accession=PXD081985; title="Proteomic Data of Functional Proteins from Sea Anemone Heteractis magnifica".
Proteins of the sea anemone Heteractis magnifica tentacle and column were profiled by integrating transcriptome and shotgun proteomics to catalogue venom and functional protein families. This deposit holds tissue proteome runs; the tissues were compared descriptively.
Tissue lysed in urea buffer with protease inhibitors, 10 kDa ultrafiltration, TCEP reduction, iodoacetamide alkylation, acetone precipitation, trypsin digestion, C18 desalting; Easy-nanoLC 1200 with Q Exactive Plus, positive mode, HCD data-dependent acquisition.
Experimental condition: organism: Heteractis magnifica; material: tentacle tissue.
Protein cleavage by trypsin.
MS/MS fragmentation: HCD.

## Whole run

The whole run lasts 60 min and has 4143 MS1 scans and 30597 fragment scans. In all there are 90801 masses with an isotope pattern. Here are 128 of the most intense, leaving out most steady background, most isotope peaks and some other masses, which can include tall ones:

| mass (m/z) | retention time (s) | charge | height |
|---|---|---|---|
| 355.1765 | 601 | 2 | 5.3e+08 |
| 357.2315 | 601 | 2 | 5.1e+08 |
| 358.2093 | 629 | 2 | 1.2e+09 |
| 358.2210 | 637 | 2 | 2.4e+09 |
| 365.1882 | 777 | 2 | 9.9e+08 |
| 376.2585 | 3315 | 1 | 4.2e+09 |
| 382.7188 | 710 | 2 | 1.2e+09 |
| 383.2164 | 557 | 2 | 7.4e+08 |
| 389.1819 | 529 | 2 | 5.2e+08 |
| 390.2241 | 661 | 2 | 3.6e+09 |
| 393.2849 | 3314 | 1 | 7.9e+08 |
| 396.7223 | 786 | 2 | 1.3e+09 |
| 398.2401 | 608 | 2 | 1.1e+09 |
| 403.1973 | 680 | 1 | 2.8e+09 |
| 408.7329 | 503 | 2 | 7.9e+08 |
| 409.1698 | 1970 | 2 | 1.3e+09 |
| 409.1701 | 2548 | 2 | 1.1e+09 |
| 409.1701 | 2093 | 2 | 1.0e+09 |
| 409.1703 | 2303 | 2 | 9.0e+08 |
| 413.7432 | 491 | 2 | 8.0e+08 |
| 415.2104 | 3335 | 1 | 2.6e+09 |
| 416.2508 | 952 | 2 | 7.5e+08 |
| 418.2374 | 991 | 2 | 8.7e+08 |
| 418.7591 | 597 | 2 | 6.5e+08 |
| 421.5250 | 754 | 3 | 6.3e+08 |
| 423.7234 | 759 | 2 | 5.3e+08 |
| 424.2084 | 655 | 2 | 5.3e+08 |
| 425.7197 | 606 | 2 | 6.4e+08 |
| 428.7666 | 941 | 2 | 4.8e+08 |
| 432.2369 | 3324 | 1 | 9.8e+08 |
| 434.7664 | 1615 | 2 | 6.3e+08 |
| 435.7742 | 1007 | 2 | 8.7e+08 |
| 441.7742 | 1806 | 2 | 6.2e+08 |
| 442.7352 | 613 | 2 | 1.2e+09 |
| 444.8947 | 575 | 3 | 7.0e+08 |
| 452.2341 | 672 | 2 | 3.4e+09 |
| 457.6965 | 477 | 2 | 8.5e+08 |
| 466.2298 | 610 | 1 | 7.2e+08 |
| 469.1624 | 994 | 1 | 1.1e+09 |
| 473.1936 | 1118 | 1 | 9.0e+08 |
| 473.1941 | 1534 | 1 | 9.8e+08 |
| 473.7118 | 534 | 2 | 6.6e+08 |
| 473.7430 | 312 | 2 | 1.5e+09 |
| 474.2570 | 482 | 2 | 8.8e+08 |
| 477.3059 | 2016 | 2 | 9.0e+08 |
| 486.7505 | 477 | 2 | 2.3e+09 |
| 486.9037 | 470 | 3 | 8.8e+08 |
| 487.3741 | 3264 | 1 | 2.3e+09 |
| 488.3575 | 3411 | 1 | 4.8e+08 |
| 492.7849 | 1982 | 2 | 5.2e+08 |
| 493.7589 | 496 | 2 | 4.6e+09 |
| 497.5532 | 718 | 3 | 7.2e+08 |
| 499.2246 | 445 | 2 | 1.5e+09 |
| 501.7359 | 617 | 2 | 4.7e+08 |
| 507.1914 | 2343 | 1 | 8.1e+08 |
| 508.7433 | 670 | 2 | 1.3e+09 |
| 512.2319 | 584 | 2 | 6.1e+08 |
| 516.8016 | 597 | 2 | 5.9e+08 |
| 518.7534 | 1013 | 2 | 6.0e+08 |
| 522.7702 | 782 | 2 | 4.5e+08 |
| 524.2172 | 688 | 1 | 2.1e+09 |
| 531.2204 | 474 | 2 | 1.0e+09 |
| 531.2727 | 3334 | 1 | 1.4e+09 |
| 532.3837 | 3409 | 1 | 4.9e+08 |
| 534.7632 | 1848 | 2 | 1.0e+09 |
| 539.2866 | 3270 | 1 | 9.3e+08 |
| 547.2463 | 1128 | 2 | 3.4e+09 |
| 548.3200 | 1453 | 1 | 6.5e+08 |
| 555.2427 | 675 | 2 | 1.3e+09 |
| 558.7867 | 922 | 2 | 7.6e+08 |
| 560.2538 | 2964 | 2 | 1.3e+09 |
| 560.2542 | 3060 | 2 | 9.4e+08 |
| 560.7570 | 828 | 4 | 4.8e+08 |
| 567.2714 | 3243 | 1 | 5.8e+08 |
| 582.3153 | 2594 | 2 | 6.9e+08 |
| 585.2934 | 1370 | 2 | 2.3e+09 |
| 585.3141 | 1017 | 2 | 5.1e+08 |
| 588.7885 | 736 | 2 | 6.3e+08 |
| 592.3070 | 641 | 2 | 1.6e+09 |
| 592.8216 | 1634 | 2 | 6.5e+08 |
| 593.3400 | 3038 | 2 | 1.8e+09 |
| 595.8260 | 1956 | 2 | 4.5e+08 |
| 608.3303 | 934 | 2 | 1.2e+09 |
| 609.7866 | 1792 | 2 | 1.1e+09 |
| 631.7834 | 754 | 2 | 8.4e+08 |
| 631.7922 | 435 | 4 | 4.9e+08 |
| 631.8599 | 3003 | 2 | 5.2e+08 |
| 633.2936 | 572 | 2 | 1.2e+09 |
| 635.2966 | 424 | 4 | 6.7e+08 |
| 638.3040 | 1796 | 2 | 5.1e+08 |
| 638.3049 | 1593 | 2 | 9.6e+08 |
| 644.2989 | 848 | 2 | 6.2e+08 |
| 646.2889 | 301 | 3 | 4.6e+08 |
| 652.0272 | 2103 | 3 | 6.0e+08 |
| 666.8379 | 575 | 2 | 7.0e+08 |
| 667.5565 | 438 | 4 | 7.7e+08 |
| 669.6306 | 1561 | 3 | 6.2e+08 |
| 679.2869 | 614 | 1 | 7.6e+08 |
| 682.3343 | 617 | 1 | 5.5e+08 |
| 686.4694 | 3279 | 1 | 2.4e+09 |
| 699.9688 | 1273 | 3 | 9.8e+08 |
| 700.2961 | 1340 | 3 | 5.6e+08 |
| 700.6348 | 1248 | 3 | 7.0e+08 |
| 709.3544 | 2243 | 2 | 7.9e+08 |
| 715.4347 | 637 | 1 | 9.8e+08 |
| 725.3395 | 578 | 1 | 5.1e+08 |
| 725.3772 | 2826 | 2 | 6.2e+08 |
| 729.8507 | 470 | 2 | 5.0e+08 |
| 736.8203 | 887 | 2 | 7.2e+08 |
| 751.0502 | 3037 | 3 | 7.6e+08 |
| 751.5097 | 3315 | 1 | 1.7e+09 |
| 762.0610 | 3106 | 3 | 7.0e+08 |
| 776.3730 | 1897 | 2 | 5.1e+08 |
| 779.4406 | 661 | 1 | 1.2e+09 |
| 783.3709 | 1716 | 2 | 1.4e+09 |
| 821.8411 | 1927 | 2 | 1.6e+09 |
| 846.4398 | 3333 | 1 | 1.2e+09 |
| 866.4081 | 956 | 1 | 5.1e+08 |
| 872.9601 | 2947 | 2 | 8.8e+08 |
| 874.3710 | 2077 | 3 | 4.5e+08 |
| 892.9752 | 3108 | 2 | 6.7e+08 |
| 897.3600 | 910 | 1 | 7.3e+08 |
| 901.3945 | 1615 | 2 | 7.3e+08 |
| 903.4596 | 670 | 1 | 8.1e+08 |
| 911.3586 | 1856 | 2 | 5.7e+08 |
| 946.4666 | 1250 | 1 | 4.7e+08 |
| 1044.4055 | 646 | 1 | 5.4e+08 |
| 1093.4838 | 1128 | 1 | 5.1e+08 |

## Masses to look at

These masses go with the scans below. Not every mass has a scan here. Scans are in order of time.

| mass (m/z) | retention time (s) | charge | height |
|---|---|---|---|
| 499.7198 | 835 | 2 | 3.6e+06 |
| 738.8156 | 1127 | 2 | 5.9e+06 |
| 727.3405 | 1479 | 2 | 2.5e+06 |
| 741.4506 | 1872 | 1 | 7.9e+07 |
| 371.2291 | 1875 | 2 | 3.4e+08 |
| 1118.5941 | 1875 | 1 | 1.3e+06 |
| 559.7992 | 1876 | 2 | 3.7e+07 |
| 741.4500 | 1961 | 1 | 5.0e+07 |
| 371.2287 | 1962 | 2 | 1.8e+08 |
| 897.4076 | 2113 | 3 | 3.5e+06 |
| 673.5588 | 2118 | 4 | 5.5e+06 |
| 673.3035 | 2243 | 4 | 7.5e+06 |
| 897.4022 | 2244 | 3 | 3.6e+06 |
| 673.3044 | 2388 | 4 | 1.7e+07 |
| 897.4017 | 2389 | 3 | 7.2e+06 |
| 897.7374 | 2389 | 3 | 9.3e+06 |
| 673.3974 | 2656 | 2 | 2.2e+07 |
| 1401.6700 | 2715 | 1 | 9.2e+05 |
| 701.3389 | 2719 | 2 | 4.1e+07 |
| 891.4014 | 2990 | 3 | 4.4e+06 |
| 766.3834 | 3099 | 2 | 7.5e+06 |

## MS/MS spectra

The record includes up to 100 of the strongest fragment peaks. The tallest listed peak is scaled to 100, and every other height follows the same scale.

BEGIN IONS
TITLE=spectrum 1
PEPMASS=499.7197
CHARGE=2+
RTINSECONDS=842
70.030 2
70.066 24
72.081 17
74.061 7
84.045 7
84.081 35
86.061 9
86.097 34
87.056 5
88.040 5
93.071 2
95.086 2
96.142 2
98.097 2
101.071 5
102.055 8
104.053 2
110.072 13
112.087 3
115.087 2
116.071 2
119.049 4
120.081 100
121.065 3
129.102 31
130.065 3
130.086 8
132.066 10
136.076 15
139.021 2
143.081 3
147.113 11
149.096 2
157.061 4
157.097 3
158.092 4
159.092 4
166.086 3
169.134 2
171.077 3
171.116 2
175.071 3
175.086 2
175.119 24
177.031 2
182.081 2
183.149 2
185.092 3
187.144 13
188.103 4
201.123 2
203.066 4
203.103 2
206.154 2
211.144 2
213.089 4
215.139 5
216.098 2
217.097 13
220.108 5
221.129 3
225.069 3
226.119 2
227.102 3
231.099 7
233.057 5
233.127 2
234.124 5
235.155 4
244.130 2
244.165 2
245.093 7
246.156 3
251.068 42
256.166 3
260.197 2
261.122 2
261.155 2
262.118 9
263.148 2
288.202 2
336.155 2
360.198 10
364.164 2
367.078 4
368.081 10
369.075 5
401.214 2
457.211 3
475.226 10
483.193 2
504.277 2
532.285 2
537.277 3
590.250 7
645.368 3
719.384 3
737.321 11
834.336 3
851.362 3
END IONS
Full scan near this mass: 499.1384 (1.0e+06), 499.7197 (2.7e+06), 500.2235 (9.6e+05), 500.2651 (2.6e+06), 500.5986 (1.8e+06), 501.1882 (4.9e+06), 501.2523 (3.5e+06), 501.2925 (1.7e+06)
Identified fragments: 175.119 y(1), 246.156 y(2), 360.198 y(3), 475.226 y(4), 590.250 y(5), 737.321 y(6), 851.362 y(7), 262.118 b(2), 158.092 y(1)-NH3, 457.211 y(4)-H2O, 834.336 y(7)-NH3, 245.093 b(2)-NH3, 234.124 a(2), 87.056 imm. N, 88.040 imm. D, 112.087 imm. R-NH3, 120.081 imm. F
Sequences that fit:
* FNFDDNAR, high

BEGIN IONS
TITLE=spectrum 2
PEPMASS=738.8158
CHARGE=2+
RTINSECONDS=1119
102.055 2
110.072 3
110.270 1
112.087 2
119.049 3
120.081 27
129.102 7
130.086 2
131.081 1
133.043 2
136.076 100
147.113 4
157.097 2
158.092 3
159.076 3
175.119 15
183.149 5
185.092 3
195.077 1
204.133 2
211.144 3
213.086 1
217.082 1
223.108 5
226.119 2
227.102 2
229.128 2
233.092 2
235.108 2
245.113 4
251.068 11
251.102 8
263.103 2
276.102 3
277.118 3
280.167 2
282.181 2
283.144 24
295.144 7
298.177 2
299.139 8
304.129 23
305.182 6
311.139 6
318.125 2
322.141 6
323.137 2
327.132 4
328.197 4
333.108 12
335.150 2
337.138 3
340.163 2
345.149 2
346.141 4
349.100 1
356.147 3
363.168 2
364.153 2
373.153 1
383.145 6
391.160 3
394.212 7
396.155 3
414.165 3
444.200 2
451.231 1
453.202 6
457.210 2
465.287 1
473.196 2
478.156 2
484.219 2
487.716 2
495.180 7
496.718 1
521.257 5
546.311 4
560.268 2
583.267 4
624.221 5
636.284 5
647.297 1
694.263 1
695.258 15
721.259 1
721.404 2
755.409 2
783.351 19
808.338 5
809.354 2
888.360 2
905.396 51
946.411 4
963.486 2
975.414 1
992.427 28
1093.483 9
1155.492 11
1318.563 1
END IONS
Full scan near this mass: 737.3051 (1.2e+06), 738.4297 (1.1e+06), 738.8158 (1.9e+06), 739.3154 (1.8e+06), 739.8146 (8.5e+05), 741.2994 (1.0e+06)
Identified fragments: 175.119 y(1), 335.150 y(2), 495.180 y(3), 624.221 y(4), 695.258 y(5), 808.338 y(6), 905.396 y(7), 453.202 y(7)++, 992.427 y(8), 496.718 y(8)++, 1155.492 y(9), 1318.563 y(10), 159.076 b(2), 322.141 b(3), 158.092 y(1)-NH3, 318.125 y(2)-NH3, 478.156 y(3)-NH3, 444.200 y(7)-H2O++, 487.716 y(8)-H2O++, 304.129 b(3)-H2O, 131.081 a(2), 157.097 internal SP-CO, 183.149 internal PI-CO, 185.092 internal SP, 211.144 internal PI, 223.108 internal SY-CO, 233.092 internal SY-H2O, 251.102 internal SY, 280.167 internal SPI-H2O, 282.181 internal PIA, 298.177 internal SPI, 299.139 internal YY-CO, 327.132 internal YY, 396.155 internal SYY-H2O, 414.165 internal SYY, 102.055 imm. E, 112.087 imm. R-NH3, 133.043 imm. C(cam), 136.076 imm. Y
Sequences that fit:
* ASYYSPIAEC[Carbamidomethyl]C[Carbamidomethyl]R, high

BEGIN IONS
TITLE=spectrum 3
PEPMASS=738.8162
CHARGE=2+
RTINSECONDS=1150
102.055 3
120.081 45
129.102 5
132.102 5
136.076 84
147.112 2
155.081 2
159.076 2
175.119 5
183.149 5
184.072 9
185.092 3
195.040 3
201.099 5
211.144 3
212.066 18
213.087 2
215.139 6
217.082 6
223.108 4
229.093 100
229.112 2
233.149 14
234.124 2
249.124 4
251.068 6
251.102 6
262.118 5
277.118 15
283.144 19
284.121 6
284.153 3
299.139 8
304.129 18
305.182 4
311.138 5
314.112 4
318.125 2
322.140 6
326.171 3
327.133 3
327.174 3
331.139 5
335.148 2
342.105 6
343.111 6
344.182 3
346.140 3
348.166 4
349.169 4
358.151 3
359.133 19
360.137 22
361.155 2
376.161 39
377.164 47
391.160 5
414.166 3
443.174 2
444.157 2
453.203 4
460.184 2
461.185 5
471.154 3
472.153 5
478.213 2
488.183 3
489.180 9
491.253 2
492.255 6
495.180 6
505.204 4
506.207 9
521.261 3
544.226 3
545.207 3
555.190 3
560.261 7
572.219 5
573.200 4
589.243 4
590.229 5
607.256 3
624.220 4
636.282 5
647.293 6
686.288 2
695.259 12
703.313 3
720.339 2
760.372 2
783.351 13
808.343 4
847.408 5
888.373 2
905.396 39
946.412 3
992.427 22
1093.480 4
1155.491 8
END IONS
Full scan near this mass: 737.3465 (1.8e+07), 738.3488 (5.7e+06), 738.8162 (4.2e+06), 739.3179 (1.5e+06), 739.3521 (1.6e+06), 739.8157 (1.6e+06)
Same precursor as scan 2. Shared peaks include scan 2's y(3), y(4), y(5), y(6), y(7), y(7)++, y(8) and y(9).
Identified fragments: 175.119 y(1), 335.148 y(2), 495.180 y(3), 624.220 y(4), 695.259 y(5), 808.343 y(6), 905.396 y(7), 453.203 y(7)++, 992.427 y(8), 1155.491 y(9), 159.076 b(2), 322.140 b(3), 318.125 y(2)-NH3, 888.373 y(7)-NH3, 304.129 b(3)-H2O, 414.166 internal SYY, 102.055 imm. E, 136.076 imm. Y
Sequences that fit:
* ASYYSPIAEC[Carbamidomethyl]C[Carbamidomethyl]R, high

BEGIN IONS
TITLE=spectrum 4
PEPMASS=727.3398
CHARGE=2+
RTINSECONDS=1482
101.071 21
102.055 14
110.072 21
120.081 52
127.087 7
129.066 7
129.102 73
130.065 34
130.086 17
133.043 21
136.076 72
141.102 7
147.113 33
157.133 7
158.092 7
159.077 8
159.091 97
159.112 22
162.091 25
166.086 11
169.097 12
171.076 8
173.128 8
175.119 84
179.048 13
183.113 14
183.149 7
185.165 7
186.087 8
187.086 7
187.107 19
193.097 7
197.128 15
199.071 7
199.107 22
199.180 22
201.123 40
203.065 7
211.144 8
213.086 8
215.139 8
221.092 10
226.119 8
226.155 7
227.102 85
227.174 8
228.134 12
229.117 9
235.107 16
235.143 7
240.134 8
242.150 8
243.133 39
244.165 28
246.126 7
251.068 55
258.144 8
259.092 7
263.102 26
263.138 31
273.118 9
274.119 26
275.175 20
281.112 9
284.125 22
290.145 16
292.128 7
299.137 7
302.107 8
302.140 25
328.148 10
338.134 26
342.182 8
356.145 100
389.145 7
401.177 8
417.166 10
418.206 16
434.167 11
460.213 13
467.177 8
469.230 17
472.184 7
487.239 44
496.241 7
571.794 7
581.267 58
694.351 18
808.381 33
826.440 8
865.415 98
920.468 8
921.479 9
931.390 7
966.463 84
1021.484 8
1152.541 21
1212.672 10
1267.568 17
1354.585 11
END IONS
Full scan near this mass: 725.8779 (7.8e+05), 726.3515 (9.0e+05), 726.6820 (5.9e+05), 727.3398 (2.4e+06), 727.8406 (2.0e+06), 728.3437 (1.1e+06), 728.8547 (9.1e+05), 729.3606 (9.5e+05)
Identified fragments: 175.119 y(1), 290.145 y(2), 418.206 y(3), 581.267 y(4), 694.351 y(5), 865.415 y(7), 966.463 y(8), 1152.541 y(9), 1267.568 y(10), 187.107 b(2), 158.092 y(1)-NH3, 273.118 y(2)-NH3, 401.177 y(3)-NH3, 169.097 b(2)-H2O, 284.125 b(3)-H2O, 159.112 a(2), 389.145 internal SDW, 101.071 imm. Q, 136.076 imm. Y, 159.091 imm. W
Sequences that fit:
* VSDWTGNIYQDR, high

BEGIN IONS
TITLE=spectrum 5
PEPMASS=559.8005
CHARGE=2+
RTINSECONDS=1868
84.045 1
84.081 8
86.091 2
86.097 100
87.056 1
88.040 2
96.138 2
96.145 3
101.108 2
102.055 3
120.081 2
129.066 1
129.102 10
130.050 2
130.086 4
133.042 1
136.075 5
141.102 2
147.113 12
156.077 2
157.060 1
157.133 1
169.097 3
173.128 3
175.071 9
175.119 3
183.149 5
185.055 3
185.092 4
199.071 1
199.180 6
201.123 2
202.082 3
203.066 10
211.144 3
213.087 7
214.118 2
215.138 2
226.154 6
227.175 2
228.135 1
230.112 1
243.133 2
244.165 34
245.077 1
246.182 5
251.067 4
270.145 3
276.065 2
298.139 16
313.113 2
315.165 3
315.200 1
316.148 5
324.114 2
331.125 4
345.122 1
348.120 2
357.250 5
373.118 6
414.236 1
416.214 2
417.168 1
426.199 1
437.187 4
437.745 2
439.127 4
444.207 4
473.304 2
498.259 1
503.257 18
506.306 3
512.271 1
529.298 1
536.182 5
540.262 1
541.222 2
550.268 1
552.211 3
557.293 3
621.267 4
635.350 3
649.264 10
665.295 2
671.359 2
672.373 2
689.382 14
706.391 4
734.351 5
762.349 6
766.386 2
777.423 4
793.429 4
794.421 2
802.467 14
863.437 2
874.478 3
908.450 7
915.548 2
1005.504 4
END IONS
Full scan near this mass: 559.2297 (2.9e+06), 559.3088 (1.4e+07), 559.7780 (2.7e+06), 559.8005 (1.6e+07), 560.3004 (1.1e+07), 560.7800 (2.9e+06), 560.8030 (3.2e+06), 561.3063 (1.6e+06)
Identified fragments: 147.113 y(1), 244.165 y(2), 357.250 y(3), 793.429 y(6), 908.450 y(7), 1005.504 y(8), 503.257 y(8)++, 211.144 b(2), 649.264 b(5), 762.349 b(6), 129.102 y(1)-H2O, 130.086 y(1)-NH3, 226.154 y(2)-H2O, 183.149 a(2), 621.267 a(5), 734.351 a(6), 185.092 internal PD-CO, 199.180 internal LL-CO, 213.087 internal PD, 227.175 internal LL, 276.065 internal DC[Carbamidomethyl], 373.118 internal PDC[Carbamidomethyl], 437.187 internal C[Carbamidomethyl]YL, 439.127 internal DC[Carbamidomethyl]Y, 536.182 internal PDC[Carbamidomethyl]Y, 550.268 internal C[Carbamidomethyl]YLL, 552.211 internal DC[Carbamidomethyl]YL, 84.081 imm. K-NH3, 86.097 imm. L/I, 88.040 imm. D, 101.108 imm. K, 133.042 imm. C(cam), 136.075 imm. Y
Sequences that fit:
* IPDC[Carbamidomethyl]YLLPK, high

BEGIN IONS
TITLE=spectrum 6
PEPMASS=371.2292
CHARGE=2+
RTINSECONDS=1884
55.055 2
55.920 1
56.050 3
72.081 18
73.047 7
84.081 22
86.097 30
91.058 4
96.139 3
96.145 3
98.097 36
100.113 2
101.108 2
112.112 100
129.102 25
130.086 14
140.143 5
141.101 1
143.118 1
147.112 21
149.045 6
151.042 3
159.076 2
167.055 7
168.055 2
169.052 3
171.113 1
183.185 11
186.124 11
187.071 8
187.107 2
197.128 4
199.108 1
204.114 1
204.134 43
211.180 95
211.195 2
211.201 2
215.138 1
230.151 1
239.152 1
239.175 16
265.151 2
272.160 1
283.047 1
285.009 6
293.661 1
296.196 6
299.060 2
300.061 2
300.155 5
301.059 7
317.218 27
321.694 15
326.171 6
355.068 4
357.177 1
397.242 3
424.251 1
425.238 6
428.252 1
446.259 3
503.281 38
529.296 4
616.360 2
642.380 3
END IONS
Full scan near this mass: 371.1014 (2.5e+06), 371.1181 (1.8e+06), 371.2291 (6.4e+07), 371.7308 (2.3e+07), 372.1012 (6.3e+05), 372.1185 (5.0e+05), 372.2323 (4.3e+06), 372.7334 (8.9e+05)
Identified fragments: 147.112 y(1), 204.134 y(2), 317.218 y(3), 446.259 y(4), 503.281 y(5), 616.360 y(6), 239.175 b(2), 296.196 b(3), 425.238 b(4), 129.102 y(1)-H2O, 130.086 y(1)-NH3, 186.124 y(2)-H2O, 187.107 y(2)-NH3, 428.252 y(4)-H2O, 98.097 a(1), 211.180 a(2), 397.242 a(4), 143.118 internal LG-CO, 159.076 internal GE-CO, 171.113 internal LG, 187.071 internal GE, 300.155 internal LGE, 357.177 internal GELG, 72.081 imm. V, 84.081 imm. K-NH3, 86.097 imm. L/I, 101.108 imm. K
Sequences that fit:
* [Delta:H(2)C(2)]-VLGELGK, fairly high

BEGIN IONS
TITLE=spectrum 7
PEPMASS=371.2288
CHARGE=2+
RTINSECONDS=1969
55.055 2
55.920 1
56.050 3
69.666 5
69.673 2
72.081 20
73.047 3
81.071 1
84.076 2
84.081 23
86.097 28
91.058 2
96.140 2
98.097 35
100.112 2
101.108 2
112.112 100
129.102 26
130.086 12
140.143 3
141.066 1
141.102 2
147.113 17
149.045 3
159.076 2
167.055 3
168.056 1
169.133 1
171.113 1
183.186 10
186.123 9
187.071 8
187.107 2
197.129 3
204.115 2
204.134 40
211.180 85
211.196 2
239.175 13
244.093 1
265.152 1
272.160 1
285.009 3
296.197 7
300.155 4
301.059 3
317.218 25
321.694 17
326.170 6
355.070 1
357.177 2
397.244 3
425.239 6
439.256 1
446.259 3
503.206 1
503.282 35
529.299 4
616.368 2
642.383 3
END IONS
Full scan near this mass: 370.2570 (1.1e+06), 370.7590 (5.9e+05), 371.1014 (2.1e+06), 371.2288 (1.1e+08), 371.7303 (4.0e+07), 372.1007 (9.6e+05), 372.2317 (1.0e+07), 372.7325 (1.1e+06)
The same precursor as scan 6. Recurring here: scan 6's b(3), b(4), y(1), y(2), y(3), y(4), y(5) and y(6).
Identified fragments: 147.113 y(1), 204.134 y(2), 317.218 y(3), 446.259 y(4), 503.282 y(5), 616.368 y(6), 239.175 b(2), 296.197 b(3), 425.239 b(4), 129.102 y(1)-H2O, 130.086 y(1)-NH3, 186.123 y(2)-H2O, 187.107 y(2)-NH3, 98.097 a(1), 211.180 a(2), 397.244 a(4), 159.076 internal GE-CO, 171.113 internal LG, 187.071 internal GE, 300.155 internal LGE, 357.177 internal GELG, 72.081 imm. V, 84.081 imm. K-NH3, 86.097 imm. L/I, 101.108 imm. K
Sequences that fit:
* [Delta:H(2)C(2)]-VLGELGK, fairly high

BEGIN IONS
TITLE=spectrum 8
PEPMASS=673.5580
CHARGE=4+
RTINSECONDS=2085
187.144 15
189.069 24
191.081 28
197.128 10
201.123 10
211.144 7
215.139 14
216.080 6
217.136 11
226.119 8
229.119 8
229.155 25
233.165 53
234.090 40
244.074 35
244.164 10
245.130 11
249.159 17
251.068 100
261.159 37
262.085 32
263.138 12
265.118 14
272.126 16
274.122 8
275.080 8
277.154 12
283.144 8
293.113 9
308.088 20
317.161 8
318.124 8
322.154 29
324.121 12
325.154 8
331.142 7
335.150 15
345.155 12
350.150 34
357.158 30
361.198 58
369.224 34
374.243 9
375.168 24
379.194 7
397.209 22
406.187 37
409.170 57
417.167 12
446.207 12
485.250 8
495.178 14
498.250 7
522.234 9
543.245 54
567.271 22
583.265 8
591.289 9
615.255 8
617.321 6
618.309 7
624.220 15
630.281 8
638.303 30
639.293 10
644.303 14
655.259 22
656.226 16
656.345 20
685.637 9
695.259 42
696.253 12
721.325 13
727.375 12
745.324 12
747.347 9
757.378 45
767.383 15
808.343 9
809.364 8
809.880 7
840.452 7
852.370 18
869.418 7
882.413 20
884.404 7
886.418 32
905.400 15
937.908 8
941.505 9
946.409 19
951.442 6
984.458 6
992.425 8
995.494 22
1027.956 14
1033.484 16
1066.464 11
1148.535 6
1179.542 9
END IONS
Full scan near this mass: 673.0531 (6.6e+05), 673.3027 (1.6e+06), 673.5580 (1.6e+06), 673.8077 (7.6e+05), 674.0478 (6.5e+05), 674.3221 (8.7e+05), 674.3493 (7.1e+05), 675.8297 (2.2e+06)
Identified fragments: 335.150 y(2), 406.187 y(3), 543.245 y(4), 272.126 y(4)++, 757.378 y(6), 379.194 y(6)++, 886.418 y(7), 1033.484 y(8), 745.324 y(13)++, 946.409 y(17)++, 1027.956 y(18)++, 685.637 y(18)+++, 262.085 b(2), 375.168 b(3), 522.234 b(4), 318.124 y(2)-NH3, 639.293 y(5)-NH3, 937.908 y(17)-NH3++, 244.074 b(2)-H2O, 357.158 b(3)-H2O, 617.321 b(5)-H2O, 234.090 a(2), 275.080 internal GGC[Carbamidomethyl], 374.243 internal LFL
Sequences that fit:
* C[Carbamidomethyl]TLFLYGGC[Carbamidomethyl]KGNGNNFETLHAC[Carbamidomethyl]R isolated at M+2, fairly high

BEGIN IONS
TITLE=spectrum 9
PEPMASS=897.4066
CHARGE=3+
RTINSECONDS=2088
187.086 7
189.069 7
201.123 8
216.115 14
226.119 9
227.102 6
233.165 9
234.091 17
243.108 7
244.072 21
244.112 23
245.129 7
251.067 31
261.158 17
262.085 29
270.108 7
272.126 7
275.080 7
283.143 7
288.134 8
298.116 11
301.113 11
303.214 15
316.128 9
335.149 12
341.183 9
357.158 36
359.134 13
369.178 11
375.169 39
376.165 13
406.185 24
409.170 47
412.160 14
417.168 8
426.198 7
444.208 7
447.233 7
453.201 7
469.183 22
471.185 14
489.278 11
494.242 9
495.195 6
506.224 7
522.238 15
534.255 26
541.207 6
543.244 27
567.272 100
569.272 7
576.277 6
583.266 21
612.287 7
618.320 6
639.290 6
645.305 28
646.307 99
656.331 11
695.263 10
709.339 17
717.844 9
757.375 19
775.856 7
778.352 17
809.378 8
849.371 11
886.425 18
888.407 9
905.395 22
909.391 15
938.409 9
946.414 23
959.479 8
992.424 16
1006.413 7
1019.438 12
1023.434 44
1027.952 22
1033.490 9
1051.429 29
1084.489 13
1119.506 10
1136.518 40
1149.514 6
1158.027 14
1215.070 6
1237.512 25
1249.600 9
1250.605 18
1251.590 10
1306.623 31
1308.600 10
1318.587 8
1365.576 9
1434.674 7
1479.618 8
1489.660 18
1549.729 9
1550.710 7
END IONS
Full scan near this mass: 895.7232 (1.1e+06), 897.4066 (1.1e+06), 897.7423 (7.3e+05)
Identified fragments: 335.149 y(2), 406.185 y(3), 543.244 y(4), 272.126 y(4)++, 656.331 y(5), 757.375 y(6), 886.425 y(7), 1033.490 y(8), 1318.587 y(11), 1489.660 y(13), 809.378 y(14)++, 946.414 y(17)++, 1027.952 y(18)++, 1084.489 y(19)++, 1158.027 y(20)++, 262.085 b(2), 375.169 b(3), 522.238 b(4), 909.391 y(16)-NH3++, 1019.438 y(18)-NH3++, 1149.514 y(20)-NH3++, 244.072 b(2)-H2O, 357.158 b(3)-H2O, 234.091 a(2), 494.242 a(4), 275.080 internal GGC[Carbamidomethyl]
Sequences that fit:
* C[Carbamidomethyl]TLFLYGGC[Carbamidomethyl]KGNGNNFETLHAC[Carbamidomethyl]R isolated at M+1, high

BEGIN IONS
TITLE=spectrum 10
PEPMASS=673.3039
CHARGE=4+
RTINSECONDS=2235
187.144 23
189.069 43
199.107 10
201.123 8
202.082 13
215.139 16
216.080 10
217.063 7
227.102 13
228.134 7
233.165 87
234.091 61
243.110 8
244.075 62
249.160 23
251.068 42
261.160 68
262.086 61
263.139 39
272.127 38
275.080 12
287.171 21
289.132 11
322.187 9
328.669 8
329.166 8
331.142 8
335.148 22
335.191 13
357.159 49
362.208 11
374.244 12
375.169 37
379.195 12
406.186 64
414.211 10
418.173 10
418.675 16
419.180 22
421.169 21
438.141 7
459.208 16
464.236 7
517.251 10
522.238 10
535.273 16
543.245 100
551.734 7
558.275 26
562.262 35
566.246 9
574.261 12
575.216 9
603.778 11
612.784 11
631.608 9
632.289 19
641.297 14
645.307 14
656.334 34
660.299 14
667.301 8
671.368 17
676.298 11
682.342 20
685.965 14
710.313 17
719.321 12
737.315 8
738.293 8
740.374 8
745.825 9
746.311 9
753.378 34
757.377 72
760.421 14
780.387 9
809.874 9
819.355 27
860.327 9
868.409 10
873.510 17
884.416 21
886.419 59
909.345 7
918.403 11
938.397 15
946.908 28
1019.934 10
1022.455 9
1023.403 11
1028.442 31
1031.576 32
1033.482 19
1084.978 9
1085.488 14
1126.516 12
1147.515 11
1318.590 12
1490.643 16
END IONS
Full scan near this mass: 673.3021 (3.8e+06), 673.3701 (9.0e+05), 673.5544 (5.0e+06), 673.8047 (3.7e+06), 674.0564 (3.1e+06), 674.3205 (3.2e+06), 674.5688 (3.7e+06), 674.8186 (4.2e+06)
Identified fragments: 335.148 y(2), 406.186 y(3), 543.245 y(4), 272.127 y(4)++, 656.334 y(5), 328.669 y(5)++, 757.377 y(6), 379.195 y(6)++, 886.419 y(7), 1033.482 y(8), 517.251 y(8)++, 1318.590 y(11), 1490.643 y(13), 745.825 y(13)++, 809.874 y(14)++, 918.403 y(16)++, 946.908 y(17)++, 631.608 y(17)+++, 1028.442 y(18)++, 685.965 y(18)+++, 1084.978 y(19)++, 262.086 b(2), 375.169 b(3), 522.238 b(4), 868.409 y(7)-H2O, 737.315 y(13)-NH3++, 938.397 y(17)-NH3++, 1019.934 y(18)-NH3++, 244.075 b(2)-H2O, 357.159 b(3)-H2O, 234.091 a(2), 187.144 internal TL-CO, 215.139 internal TL, 233.165 internal LF-CO, 261.160 internal LF, 275.080 internal GGC[Carbamidomethyl], 289.132 internal C[Carbamidomethyl]K, 322.187 internal LHA, 362.208 internal TLF, 374.244 internal LFL, 438.141 internal YGGC[Carbamidomethyl], 1085.488 y(19)++ M+1
Sequences that fit:
* C[Carbamidomethyl]TLFLYGGC[Carbamidomethyl]KGN[Deamidated]GNNFETLHAC[Carbamidomethyl]R, medium
* C[Carbamidomethyl]TLFLYGGC[Carbamidomethyl]KGNGN[Deamidated]NFETLHAC[Carbamidomethyl]R, very low
* C[Carbamidomethyl]TLFLYGGC[Carbamidomethyl]KGNGNN[Deamidated]FETLHAC[Carbamidomethyl]R, very low

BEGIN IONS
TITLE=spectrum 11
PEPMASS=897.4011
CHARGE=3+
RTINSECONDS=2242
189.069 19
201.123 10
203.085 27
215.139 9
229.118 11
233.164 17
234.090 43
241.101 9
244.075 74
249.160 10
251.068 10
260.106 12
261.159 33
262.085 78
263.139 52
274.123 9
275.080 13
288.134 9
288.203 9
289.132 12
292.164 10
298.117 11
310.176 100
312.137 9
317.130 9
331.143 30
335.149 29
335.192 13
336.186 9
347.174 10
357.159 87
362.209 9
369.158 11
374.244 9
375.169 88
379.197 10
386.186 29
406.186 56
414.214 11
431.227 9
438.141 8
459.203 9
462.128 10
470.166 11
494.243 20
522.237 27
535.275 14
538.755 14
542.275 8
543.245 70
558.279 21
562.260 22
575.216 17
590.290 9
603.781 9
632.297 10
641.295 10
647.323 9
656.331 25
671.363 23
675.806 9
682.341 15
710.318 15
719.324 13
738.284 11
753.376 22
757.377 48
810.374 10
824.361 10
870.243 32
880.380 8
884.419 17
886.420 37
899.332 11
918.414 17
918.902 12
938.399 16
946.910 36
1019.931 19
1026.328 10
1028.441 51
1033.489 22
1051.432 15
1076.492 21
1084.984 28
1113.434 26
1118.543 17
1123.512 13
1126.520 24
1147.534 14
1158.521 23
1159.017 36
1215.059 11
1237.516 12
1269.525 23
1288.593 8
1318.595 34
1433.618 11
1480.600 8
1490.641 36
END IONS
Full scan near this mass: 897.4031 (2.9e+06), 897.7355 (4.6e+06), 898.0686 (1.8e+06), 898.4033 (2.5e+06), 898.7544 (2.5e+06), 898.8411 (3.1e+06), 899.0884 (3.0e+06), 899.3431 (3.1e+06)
Identified fragments: 335.149 y(2), 406.186 y(3), 543.245 y(4), 656.331 y(5), 757.377 y(6), 379.197 y(6)++, 886.420 y(7), 1033.489 y(8), 1147.534 y(9), 1318.595 y(11), 1433.618 y(12), 1490.641 y(13), 946.910 y(17)++, 1028.441 y(18)++, 1084.984 y(19)++, 1158.521 y(20)++, 1215.059 y(21)++, 810.374 y(21)+++, 262.085 b(2), 375.169 b(3), 522.237 b(4), 938.399 y(17)-NH3++, 1019.931 y(18)-NH3++, 244.075 b(2)-H2O, 357.159 b(3)-H2O, 234.090 a(2), 347.174 a(3), 494.243 a(4), 215.139 internal TL, 233.164 internal LF-CO, 261.159 internal LF, 275.080 internal GGC[Carbamidomethyl], 289.132 internal C[Carbamidomethyl]K, 362.209 internal TLF, 374.244 internal LFL, 438.141 internal YGGC[Carbamidomethyl], 1159.017 y(20)++ M+1
Sequences that fit:
* C[Carbamidomethyl]TLFLYGGC[Carbamidomethyl]KGN[Deamidated]GNNFETLHAC[Carbamidomethyl]R, fairly high

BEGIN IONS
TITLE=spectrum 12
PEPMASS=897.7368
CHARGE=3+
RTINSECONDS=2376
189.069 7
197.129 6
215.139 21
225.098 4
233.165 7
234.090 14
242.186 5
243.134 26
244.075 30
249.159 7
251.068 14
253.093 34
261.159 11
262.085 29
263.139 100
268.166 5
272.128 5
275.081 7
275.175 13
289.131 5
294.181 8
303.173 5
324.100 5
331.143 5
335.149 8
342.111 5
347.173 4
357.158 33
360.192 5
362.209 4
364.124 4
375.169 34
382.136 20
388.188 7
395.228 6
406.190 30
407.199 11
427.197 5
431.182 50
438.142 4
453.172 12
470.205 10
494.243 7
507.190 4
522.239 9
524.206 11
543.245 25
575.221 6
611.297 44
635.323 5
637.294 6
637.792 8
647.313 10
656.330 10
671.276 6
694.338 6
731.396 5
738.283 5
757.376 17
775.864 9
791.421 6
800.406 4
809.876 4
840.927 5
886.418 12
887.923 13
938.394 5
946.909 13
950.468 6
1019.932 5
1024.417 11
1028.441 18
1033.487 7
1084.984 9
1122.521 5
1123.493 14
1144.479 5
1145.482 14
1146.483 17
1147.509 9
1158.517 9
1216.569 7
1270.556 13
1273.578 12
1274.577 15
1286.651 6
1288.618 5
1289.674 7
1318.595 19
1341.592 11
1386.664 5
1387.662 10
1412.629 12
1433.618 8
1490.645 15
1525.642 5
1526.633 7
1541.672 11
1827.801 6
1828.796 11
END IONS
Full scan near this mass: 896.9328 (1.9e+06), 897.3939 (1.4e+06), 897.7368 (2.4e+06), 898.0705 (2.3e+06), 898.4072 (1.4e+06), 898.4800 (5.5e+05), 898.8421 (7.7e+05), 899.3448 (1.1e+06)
Identified fragments: 335.149 y(2), 406.190 y(3), 543.245 y(4), 272.128 y(4)++, 656.330 y(5), 757.376 y(6), 886.418 y(7), 1033.487 y(8), 1318.595 y(11), 1433.618 y(12), 1490.645 y(13), 809.876 y(14)++, 946.909 y(17)++, 1028.441 y(18)++, 1084.984 y(19)++, 1158.517 y(20)++, 262.085 b(2), 375.169 b(3), 522.239 b(4), 635.323 b(5), 938.394 y(17)-NH3++, 1019.932 y(18)-NH3++, 244.075 b(2)-H2O, 357.158 b(3)-H2O, 1525.642 b(14)-H2O, 1526.633 b(14)-NH3, 234.090 a(2), 347.173 a(3), 494.243 a(4), 275.081 internal GGC[Carbamidomethyl], 362.209 internal TLF, 438.142 internal YGGC[Carbamidomethyl]
Sequences that fit:
* C[Carbamidomethyl]TLFLYGGC[Carbamidomethyl]KGN[Deamidated]GNNFETLHAC[Carbamidomethyl]R isolated at M+1, fairly high

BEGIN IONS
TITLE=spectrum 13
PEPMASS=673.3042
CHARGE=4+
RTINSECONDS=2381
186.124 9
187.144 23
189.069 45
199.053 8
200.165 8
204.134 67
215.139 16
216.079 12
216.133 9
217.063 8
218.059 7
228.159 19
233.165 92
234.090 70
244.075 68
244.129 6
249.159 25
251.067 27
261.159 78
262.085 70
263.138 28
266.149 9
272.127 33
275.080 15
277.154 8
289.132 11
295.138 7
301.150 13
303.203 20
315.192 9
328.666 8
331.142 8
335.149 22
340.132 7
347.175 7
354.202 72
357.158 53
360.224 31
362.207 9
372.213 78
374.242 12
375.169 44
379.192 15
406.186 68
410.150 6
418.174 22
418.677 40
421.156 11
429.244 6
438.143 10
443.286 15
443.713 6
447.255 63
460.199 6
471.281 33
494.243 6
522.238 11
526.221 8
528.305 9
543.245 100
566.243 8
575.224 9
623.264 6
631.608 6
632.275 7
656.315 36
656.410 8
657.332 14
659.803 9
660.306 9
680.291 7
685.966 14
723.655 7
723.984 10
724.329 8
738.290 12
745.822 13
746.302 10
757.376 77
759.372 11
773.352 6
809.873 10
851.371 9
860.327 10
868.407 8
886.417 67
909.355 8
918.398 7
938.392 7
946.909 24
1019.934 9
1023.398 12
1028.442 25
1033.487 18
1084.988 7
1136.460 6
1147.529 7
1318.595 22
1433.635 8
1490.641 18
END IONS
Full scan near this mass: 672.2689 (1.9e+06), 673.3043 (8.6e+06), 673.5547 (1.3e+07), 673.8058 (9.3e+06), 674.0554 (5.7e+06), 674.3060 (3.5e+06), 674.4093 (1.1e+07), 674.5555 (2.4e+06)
The same neutral mass as scan 11, at another charge, but 2 min later. Recurring here: scan 11's y(7), y(8), y(9), y(11), y(13), y(17)++, y(18)++ and y(19)++.
Identified fragments: 335.149 y(2), 406.186 y(3), 543.245 y(4), 272.127 y(4)++, 328.666 y(5)++, 757.376 y(6), 379.192 y(6)++, 886.417 y(7), 443.713 y(7)++, 1033.487 y(8), 1147.529 y(9), 1318.595 y(11), 659.803 y(11)++, 1490.641 y(13), 745.822 y(13)++, 809.873 y(14)++, 918.398 y(16)++, 946.909 y(17)++, 631.608 y(17)+++, 1028.442 y(18)++, 685.966 y(18)+++, 1084.988 y(19)++, 723.655 y(19)+++, 262.085 b(2), 375.169 b(3), 522.238 b(4), 526.221 y(4)-NH3, 868.407 y(7)-H2O, 938.392 y(17)-NH3++, 1019.934 y(18)-NH3++, 244.075 b(2)-H2O, 357.158 b(3)-H2O, 234.090 a(2), 347.175 a(3), 494.243 a(4), 186.124 internal KG, 187.144 internal TL-CO, 215.139 internal TL, 218.059 internal GC[Carbamidomethyl], 233.165 internal LF-CO, 249.159 internal LY-CO, 261.159 internal LF, 275.080 internal GGC[Carbamidomethyl], 277.154 internal LY, 289.132 internal C[Carbamidomethyl]K, 301.150 internal KGN[Deamidated], 362.207 internal TLF, 374.242 internal LFL, 438.143 internal YGGC[Carbamidomethyl], 660.306 y(11)++ M+1, 723.984 y(19)+++ M+1
Sequences that fit:
* C[Carbamidomethyl]TLFLYGGC[Carbamidomethyl]KGN[Deamidated]GNNFETLHAC[Carbamidomethyl]R, high

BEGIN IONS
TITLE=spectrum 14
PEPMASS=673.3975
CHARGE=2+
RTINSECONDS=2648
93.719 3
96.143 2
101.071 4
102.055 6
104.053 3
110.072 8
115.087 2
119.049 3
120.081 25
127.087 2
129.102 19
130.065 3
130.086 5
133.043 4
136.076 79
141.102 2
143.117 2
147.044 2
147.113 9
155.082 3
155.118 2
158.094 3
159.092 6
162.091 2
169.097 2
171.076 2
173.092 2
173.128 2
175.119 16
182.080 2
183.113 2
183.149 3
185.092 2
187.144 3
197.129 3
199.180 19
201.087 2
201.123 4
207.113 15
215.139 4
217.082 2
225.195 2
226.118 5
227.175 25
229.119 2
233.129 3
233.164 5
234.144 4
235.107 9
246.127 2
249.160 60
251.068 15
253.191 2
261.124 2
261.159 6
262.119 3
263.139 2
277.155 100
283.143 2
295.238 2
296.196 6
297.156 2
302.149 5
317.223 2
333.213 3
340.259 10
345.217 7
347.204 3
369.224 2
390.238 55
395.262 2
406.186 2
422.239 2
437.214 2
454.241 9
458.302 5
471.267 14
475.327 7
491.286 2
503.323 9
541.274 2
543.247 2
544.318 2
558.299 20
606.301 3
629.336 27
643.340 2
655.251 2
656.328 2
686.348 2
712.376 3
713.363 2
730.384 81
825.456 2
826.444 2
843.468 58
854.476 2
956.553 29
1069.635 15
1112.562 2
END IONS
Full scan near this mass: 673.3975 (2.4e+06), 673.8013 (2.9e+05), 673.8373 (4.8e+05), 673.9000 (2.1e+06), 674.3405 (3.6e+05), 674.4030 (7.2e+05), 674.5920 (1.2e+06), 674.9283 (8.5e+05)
Identified fragments: 175.119 y(1), 471.267 y(4), 558.299 y(5), 629.336 y(6), 730.384 y(7), 843.468 y(8), 422.239 y(8)++, 956.553 y(9), 1069.635 y(10), 277.155 b(2), 390.238 b(3), 503.323 b(4), 158.094 y(1)-NH3, 454.241 y(4)-NH3, 541.274 y(5)-NH3, 712.376 y(7)-H2O, 713.363 y(7)-NH3, 825.456 y(8)-H2O, 826.444 y(8)-NH3, 249.160 a(2), 475.327 a(4), 155.082 internal TA-H2O, 173.092 internal TA, 185.092 internal SP, 187.144 internal IT-CO, 197.129 internal IT-H2O, 199.180 internal LL-CO, 215.139 internal IT, 226.118 internal PQ, 227.175 internal LL, 297.156 internal PQA, 340.259 internal LLL, 101.071 imm. Q, 136.076 imm. Y
Sequences that fit:
* YLLLITASPQAR, high

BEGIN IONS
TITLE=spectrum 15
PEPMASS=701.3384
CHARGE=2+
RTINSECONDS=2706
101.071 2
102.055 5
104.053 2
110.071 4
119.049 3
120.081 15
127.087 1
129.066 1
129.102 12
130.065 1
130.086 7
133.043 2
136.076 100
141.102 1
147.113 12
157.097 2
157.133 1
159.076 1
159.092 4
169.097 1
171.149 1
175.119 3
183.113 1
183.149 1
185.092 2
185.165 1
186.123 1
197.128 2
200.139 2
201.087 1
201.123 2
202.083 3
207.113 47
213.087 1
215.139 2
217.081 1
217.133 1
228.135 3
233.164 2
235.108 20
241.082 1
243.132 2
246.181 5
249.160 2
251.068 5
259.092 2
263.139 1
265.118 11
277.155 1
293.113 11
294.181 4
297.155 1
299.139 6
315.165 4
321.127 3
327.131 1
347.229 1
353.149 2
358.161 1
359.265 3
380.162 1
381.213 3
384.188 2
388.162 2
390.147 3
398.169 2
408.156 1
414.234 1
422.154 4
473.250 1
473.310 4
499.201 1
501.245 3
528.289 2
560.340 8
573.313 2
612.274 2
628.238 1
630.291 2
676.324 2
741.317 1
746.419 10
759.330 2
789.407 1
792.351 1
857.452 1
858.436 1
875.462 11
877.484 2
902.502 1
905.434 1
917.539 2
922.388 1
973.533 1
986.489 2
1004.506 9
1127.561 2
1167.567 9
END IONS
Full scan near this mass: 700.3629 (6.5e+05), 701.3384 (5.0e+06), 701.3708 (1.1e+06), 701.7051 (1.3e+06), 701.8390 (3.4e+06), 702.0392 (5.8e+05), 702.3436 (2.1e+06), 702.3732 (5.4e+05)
Identified fragments: 147.113 y(1), 246.181 y(2), 359.265 y(3), 473.310 y(4), 560.340 y(5), 746.419 y(6), 875.462 y(7), 1004.506 y(8), 1167.567 y(9), 235.108 b(2), 398.169 b(3), 129.102 y(1)-H2O, 130.086 y(1)-NH3, 857.452 y(7)-H2O, 858.436 y(7)-NH3, 986.489 y(8)-H2O, 380.162 b(3)-H2O, 207.113 a(2), 200.139 internal NL-CO, 202.083 internal SN, 228.135 internal NL, 241.082 internal EE-H2O, 259.092 internal EE, 265.118 internal YE-CO, 293.113 internal YE, 297.155 internal SNL-H2O, 299.139 internal YY-CO, 315.165 internal SNL, 327.131 internal YY, 388.162 internal WSN, 414.234 internal SNLV, 422.154 internal YEE, 501.245 internal WSNL, 102.055 imm. E, 136.076 imm. Y, 159.092 imm. W
Sequences that fit:
* AYYEEWSNLVK, high

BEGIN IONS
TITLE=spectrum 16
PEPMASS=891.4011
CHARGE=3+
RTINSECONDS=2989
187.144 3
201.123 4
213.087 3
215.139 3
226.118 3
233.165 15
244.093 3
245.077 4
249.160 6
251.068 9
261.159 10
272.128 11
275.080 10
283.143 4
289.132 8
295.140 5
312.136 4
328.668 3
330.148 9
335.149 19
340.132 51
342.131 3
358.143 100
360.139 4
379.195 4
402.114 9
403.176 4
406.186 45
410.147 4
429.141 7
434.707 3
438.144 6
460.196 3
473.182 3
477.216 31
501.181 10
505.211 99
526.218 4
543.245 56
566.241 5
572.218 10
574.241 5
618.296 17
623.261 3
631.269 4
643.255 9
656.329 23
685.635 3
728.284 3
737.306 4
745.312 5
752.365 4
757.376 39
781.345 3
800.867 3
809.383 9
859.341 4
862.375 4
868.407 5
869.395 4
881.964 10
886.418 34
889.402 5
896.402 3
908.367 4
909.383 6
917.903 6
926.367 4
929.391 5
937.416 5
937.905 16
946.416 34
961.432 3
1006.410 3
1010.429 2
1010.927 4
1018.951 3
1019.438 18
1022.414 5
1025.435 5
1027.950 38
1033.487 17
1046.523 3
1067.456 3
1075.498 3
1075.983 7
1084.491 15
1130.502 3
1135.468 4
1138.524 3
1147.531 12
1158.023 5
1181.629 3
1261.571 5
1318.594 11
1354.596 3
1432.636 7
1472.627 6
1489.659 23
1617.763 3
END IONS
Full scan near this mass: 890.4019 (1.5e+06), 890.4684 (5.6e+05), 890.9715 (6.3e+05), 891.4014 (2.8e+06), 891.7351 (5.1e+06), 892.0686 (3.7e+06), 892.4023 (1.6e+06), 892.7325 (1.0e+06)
Relative to scan 11, this peptide measures about 18.00 Da lighter. The peaks in common include scan 11's y(4), y(5), y(6), y(6)++, y(7), y(8), y(9) and y(11).
Identified fragments: 335.149 y(2), 406.186 y(3), 543.245 y(4), 272.128 y(4)++, 656.329 y(5), 328.668 y(5)++, 757.376 y(6), 379.195 y(6)++, 886.418 y(7), 1033.487 y(8), 1147.531 y(9), 1261.571 y(10), 1318.594 y(11), 1432.636 y(12), 1489.659 y(13), 1617.763 y(14), 809.383 y(14)++, 889.402 y(15)++, 917.903 y(16)++, 946.416 y(17)++, 1027.950 y(18)++, 1084.491 y(19)++, 1158.023 y(20)++, 358.143 b(3), 505.211 b(4), 618.296 b(5), 1354.596 b(12), 526.218 y(4)-NH3, 868.407 y(7)-H2O, 869.395 y(7)-NH3, 434.707 y(7)-H2O++, 1130.502 y(9)-NH3, 1472.627 y(13)-NH3, 800.867 y(14)-NH3++, 937.416 y(17)-H2O++, 937.905 y(17)-NH3++, 1018.951 y(18)-H2O++, 1019.438 y(18)-NH3++, 1075.983 y(19)-NH3++, 340.132 b(3)-H2O, 330.148 a(3), 477.216 a(4), 187.144 internal TL-CO, 215.139 internal TL, 233.165 internal LF-CO, 261.159 internal LF, 275.080 internal GGC[Carbamidomethyl], 289.132 internal C[Carbamidomethyl]K, 403.176 internal GGC[Carbamidomethyl]K, 438.144 internal YGGC[Carbamidomethyl], 460.196 internal C[Carbamidomethyl]KGN
Sequences that fit:
* C[Pyro-carbamidomethyl]TLFLYGGC[Carbamidomethyl]KGNGNNFETLHAC[Carbamidomethyl]R, medium

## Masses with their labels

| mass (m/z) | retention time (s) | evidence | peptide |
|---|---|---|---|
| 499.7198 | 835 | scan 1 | FNFDDNAR |
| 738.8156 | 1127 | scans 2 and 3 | ASYYSPIAEC[Carbamidomethyl]C[Carbamidomethyl]R |
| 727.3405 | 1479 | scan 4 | VSDWTGNIYQDR |
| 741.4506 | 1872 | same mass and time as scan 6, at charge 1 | [Delta:H(2)C(2)]-VLGELGK |
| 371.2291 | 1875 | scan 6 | [Delta:H(2)C(2)]-VLGELGK |
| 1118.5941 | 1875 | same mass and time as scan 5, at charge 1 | IPDC[Carbamidomethyl]YLLPK |
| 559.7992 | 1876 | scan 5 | IPDC[Carbamidomethyl]YLLPK |
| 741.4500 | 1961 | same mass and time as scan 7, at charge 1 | [Delta:H(2)C(2)]-VLGELGK |
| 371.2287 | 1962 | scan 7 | [Delta:H(2)C(2)]-VLGELGK |
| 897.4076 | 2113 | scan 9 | C[Carbamidomethyl]TLFLYGGC[Carbamidomethyl]KGNGNNFETLHAC[Carbamidomethyl]R isolated at M+1 |
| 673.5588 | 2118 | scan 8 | C[Carbamidomethyl]TLFLYGGC[Carbamidomethyl]KGNGNNFETLHAC[Carbamidomethyl]R isolated at M+2 |
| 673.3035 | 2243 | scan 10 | C[Carbamidomethyl]TLFLYGGC[Carbamidomethyl]KGN[Deamidated]GNNFETLHAC[Carbamidomethyl]R (site uncertain) |
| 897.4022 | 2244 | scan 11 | C[Carbamidomethyl]TLFLYGGC[Carbamidomethyl]KGN[Deamidated]GNNFETLHAC[Carbamidomethyl]R |
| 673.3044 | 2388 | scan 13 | C[Carbamidomethyl]TLFLYGGC[Carbamidomethyl]KGN[Deamidated]GNNFETLHAC[Carbamidomethyl]R |
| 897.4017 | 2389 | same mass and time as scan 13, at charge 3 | C[Carbamidomethyl]TLFLYGGC[Carbamidomethyl]KGN[Deamidated]GNNFETLHAC[Carbamidomethyl]R |
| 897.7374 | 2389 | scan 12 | C[Carbamidomethyl]TLFLYGGC[Carbamidomethyl]KGN[Deamidated]GNNFETLHAC[Carbamidomethyl]R isolated at M+1 |
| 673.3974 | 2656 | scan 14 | YLLLITASPQAR |
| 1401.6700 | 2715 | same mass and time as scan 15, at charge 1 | AYYEEWSNLVK |
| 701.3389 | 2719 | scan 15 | AYYEEWSNLVK |
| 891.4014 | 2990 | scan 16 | C[Pyro-carbamidomethyl]TLFLYGGC[Carbamidomethyl]KGNGNNFETLHAC[Carbamidomethyl]R (uncertain) |
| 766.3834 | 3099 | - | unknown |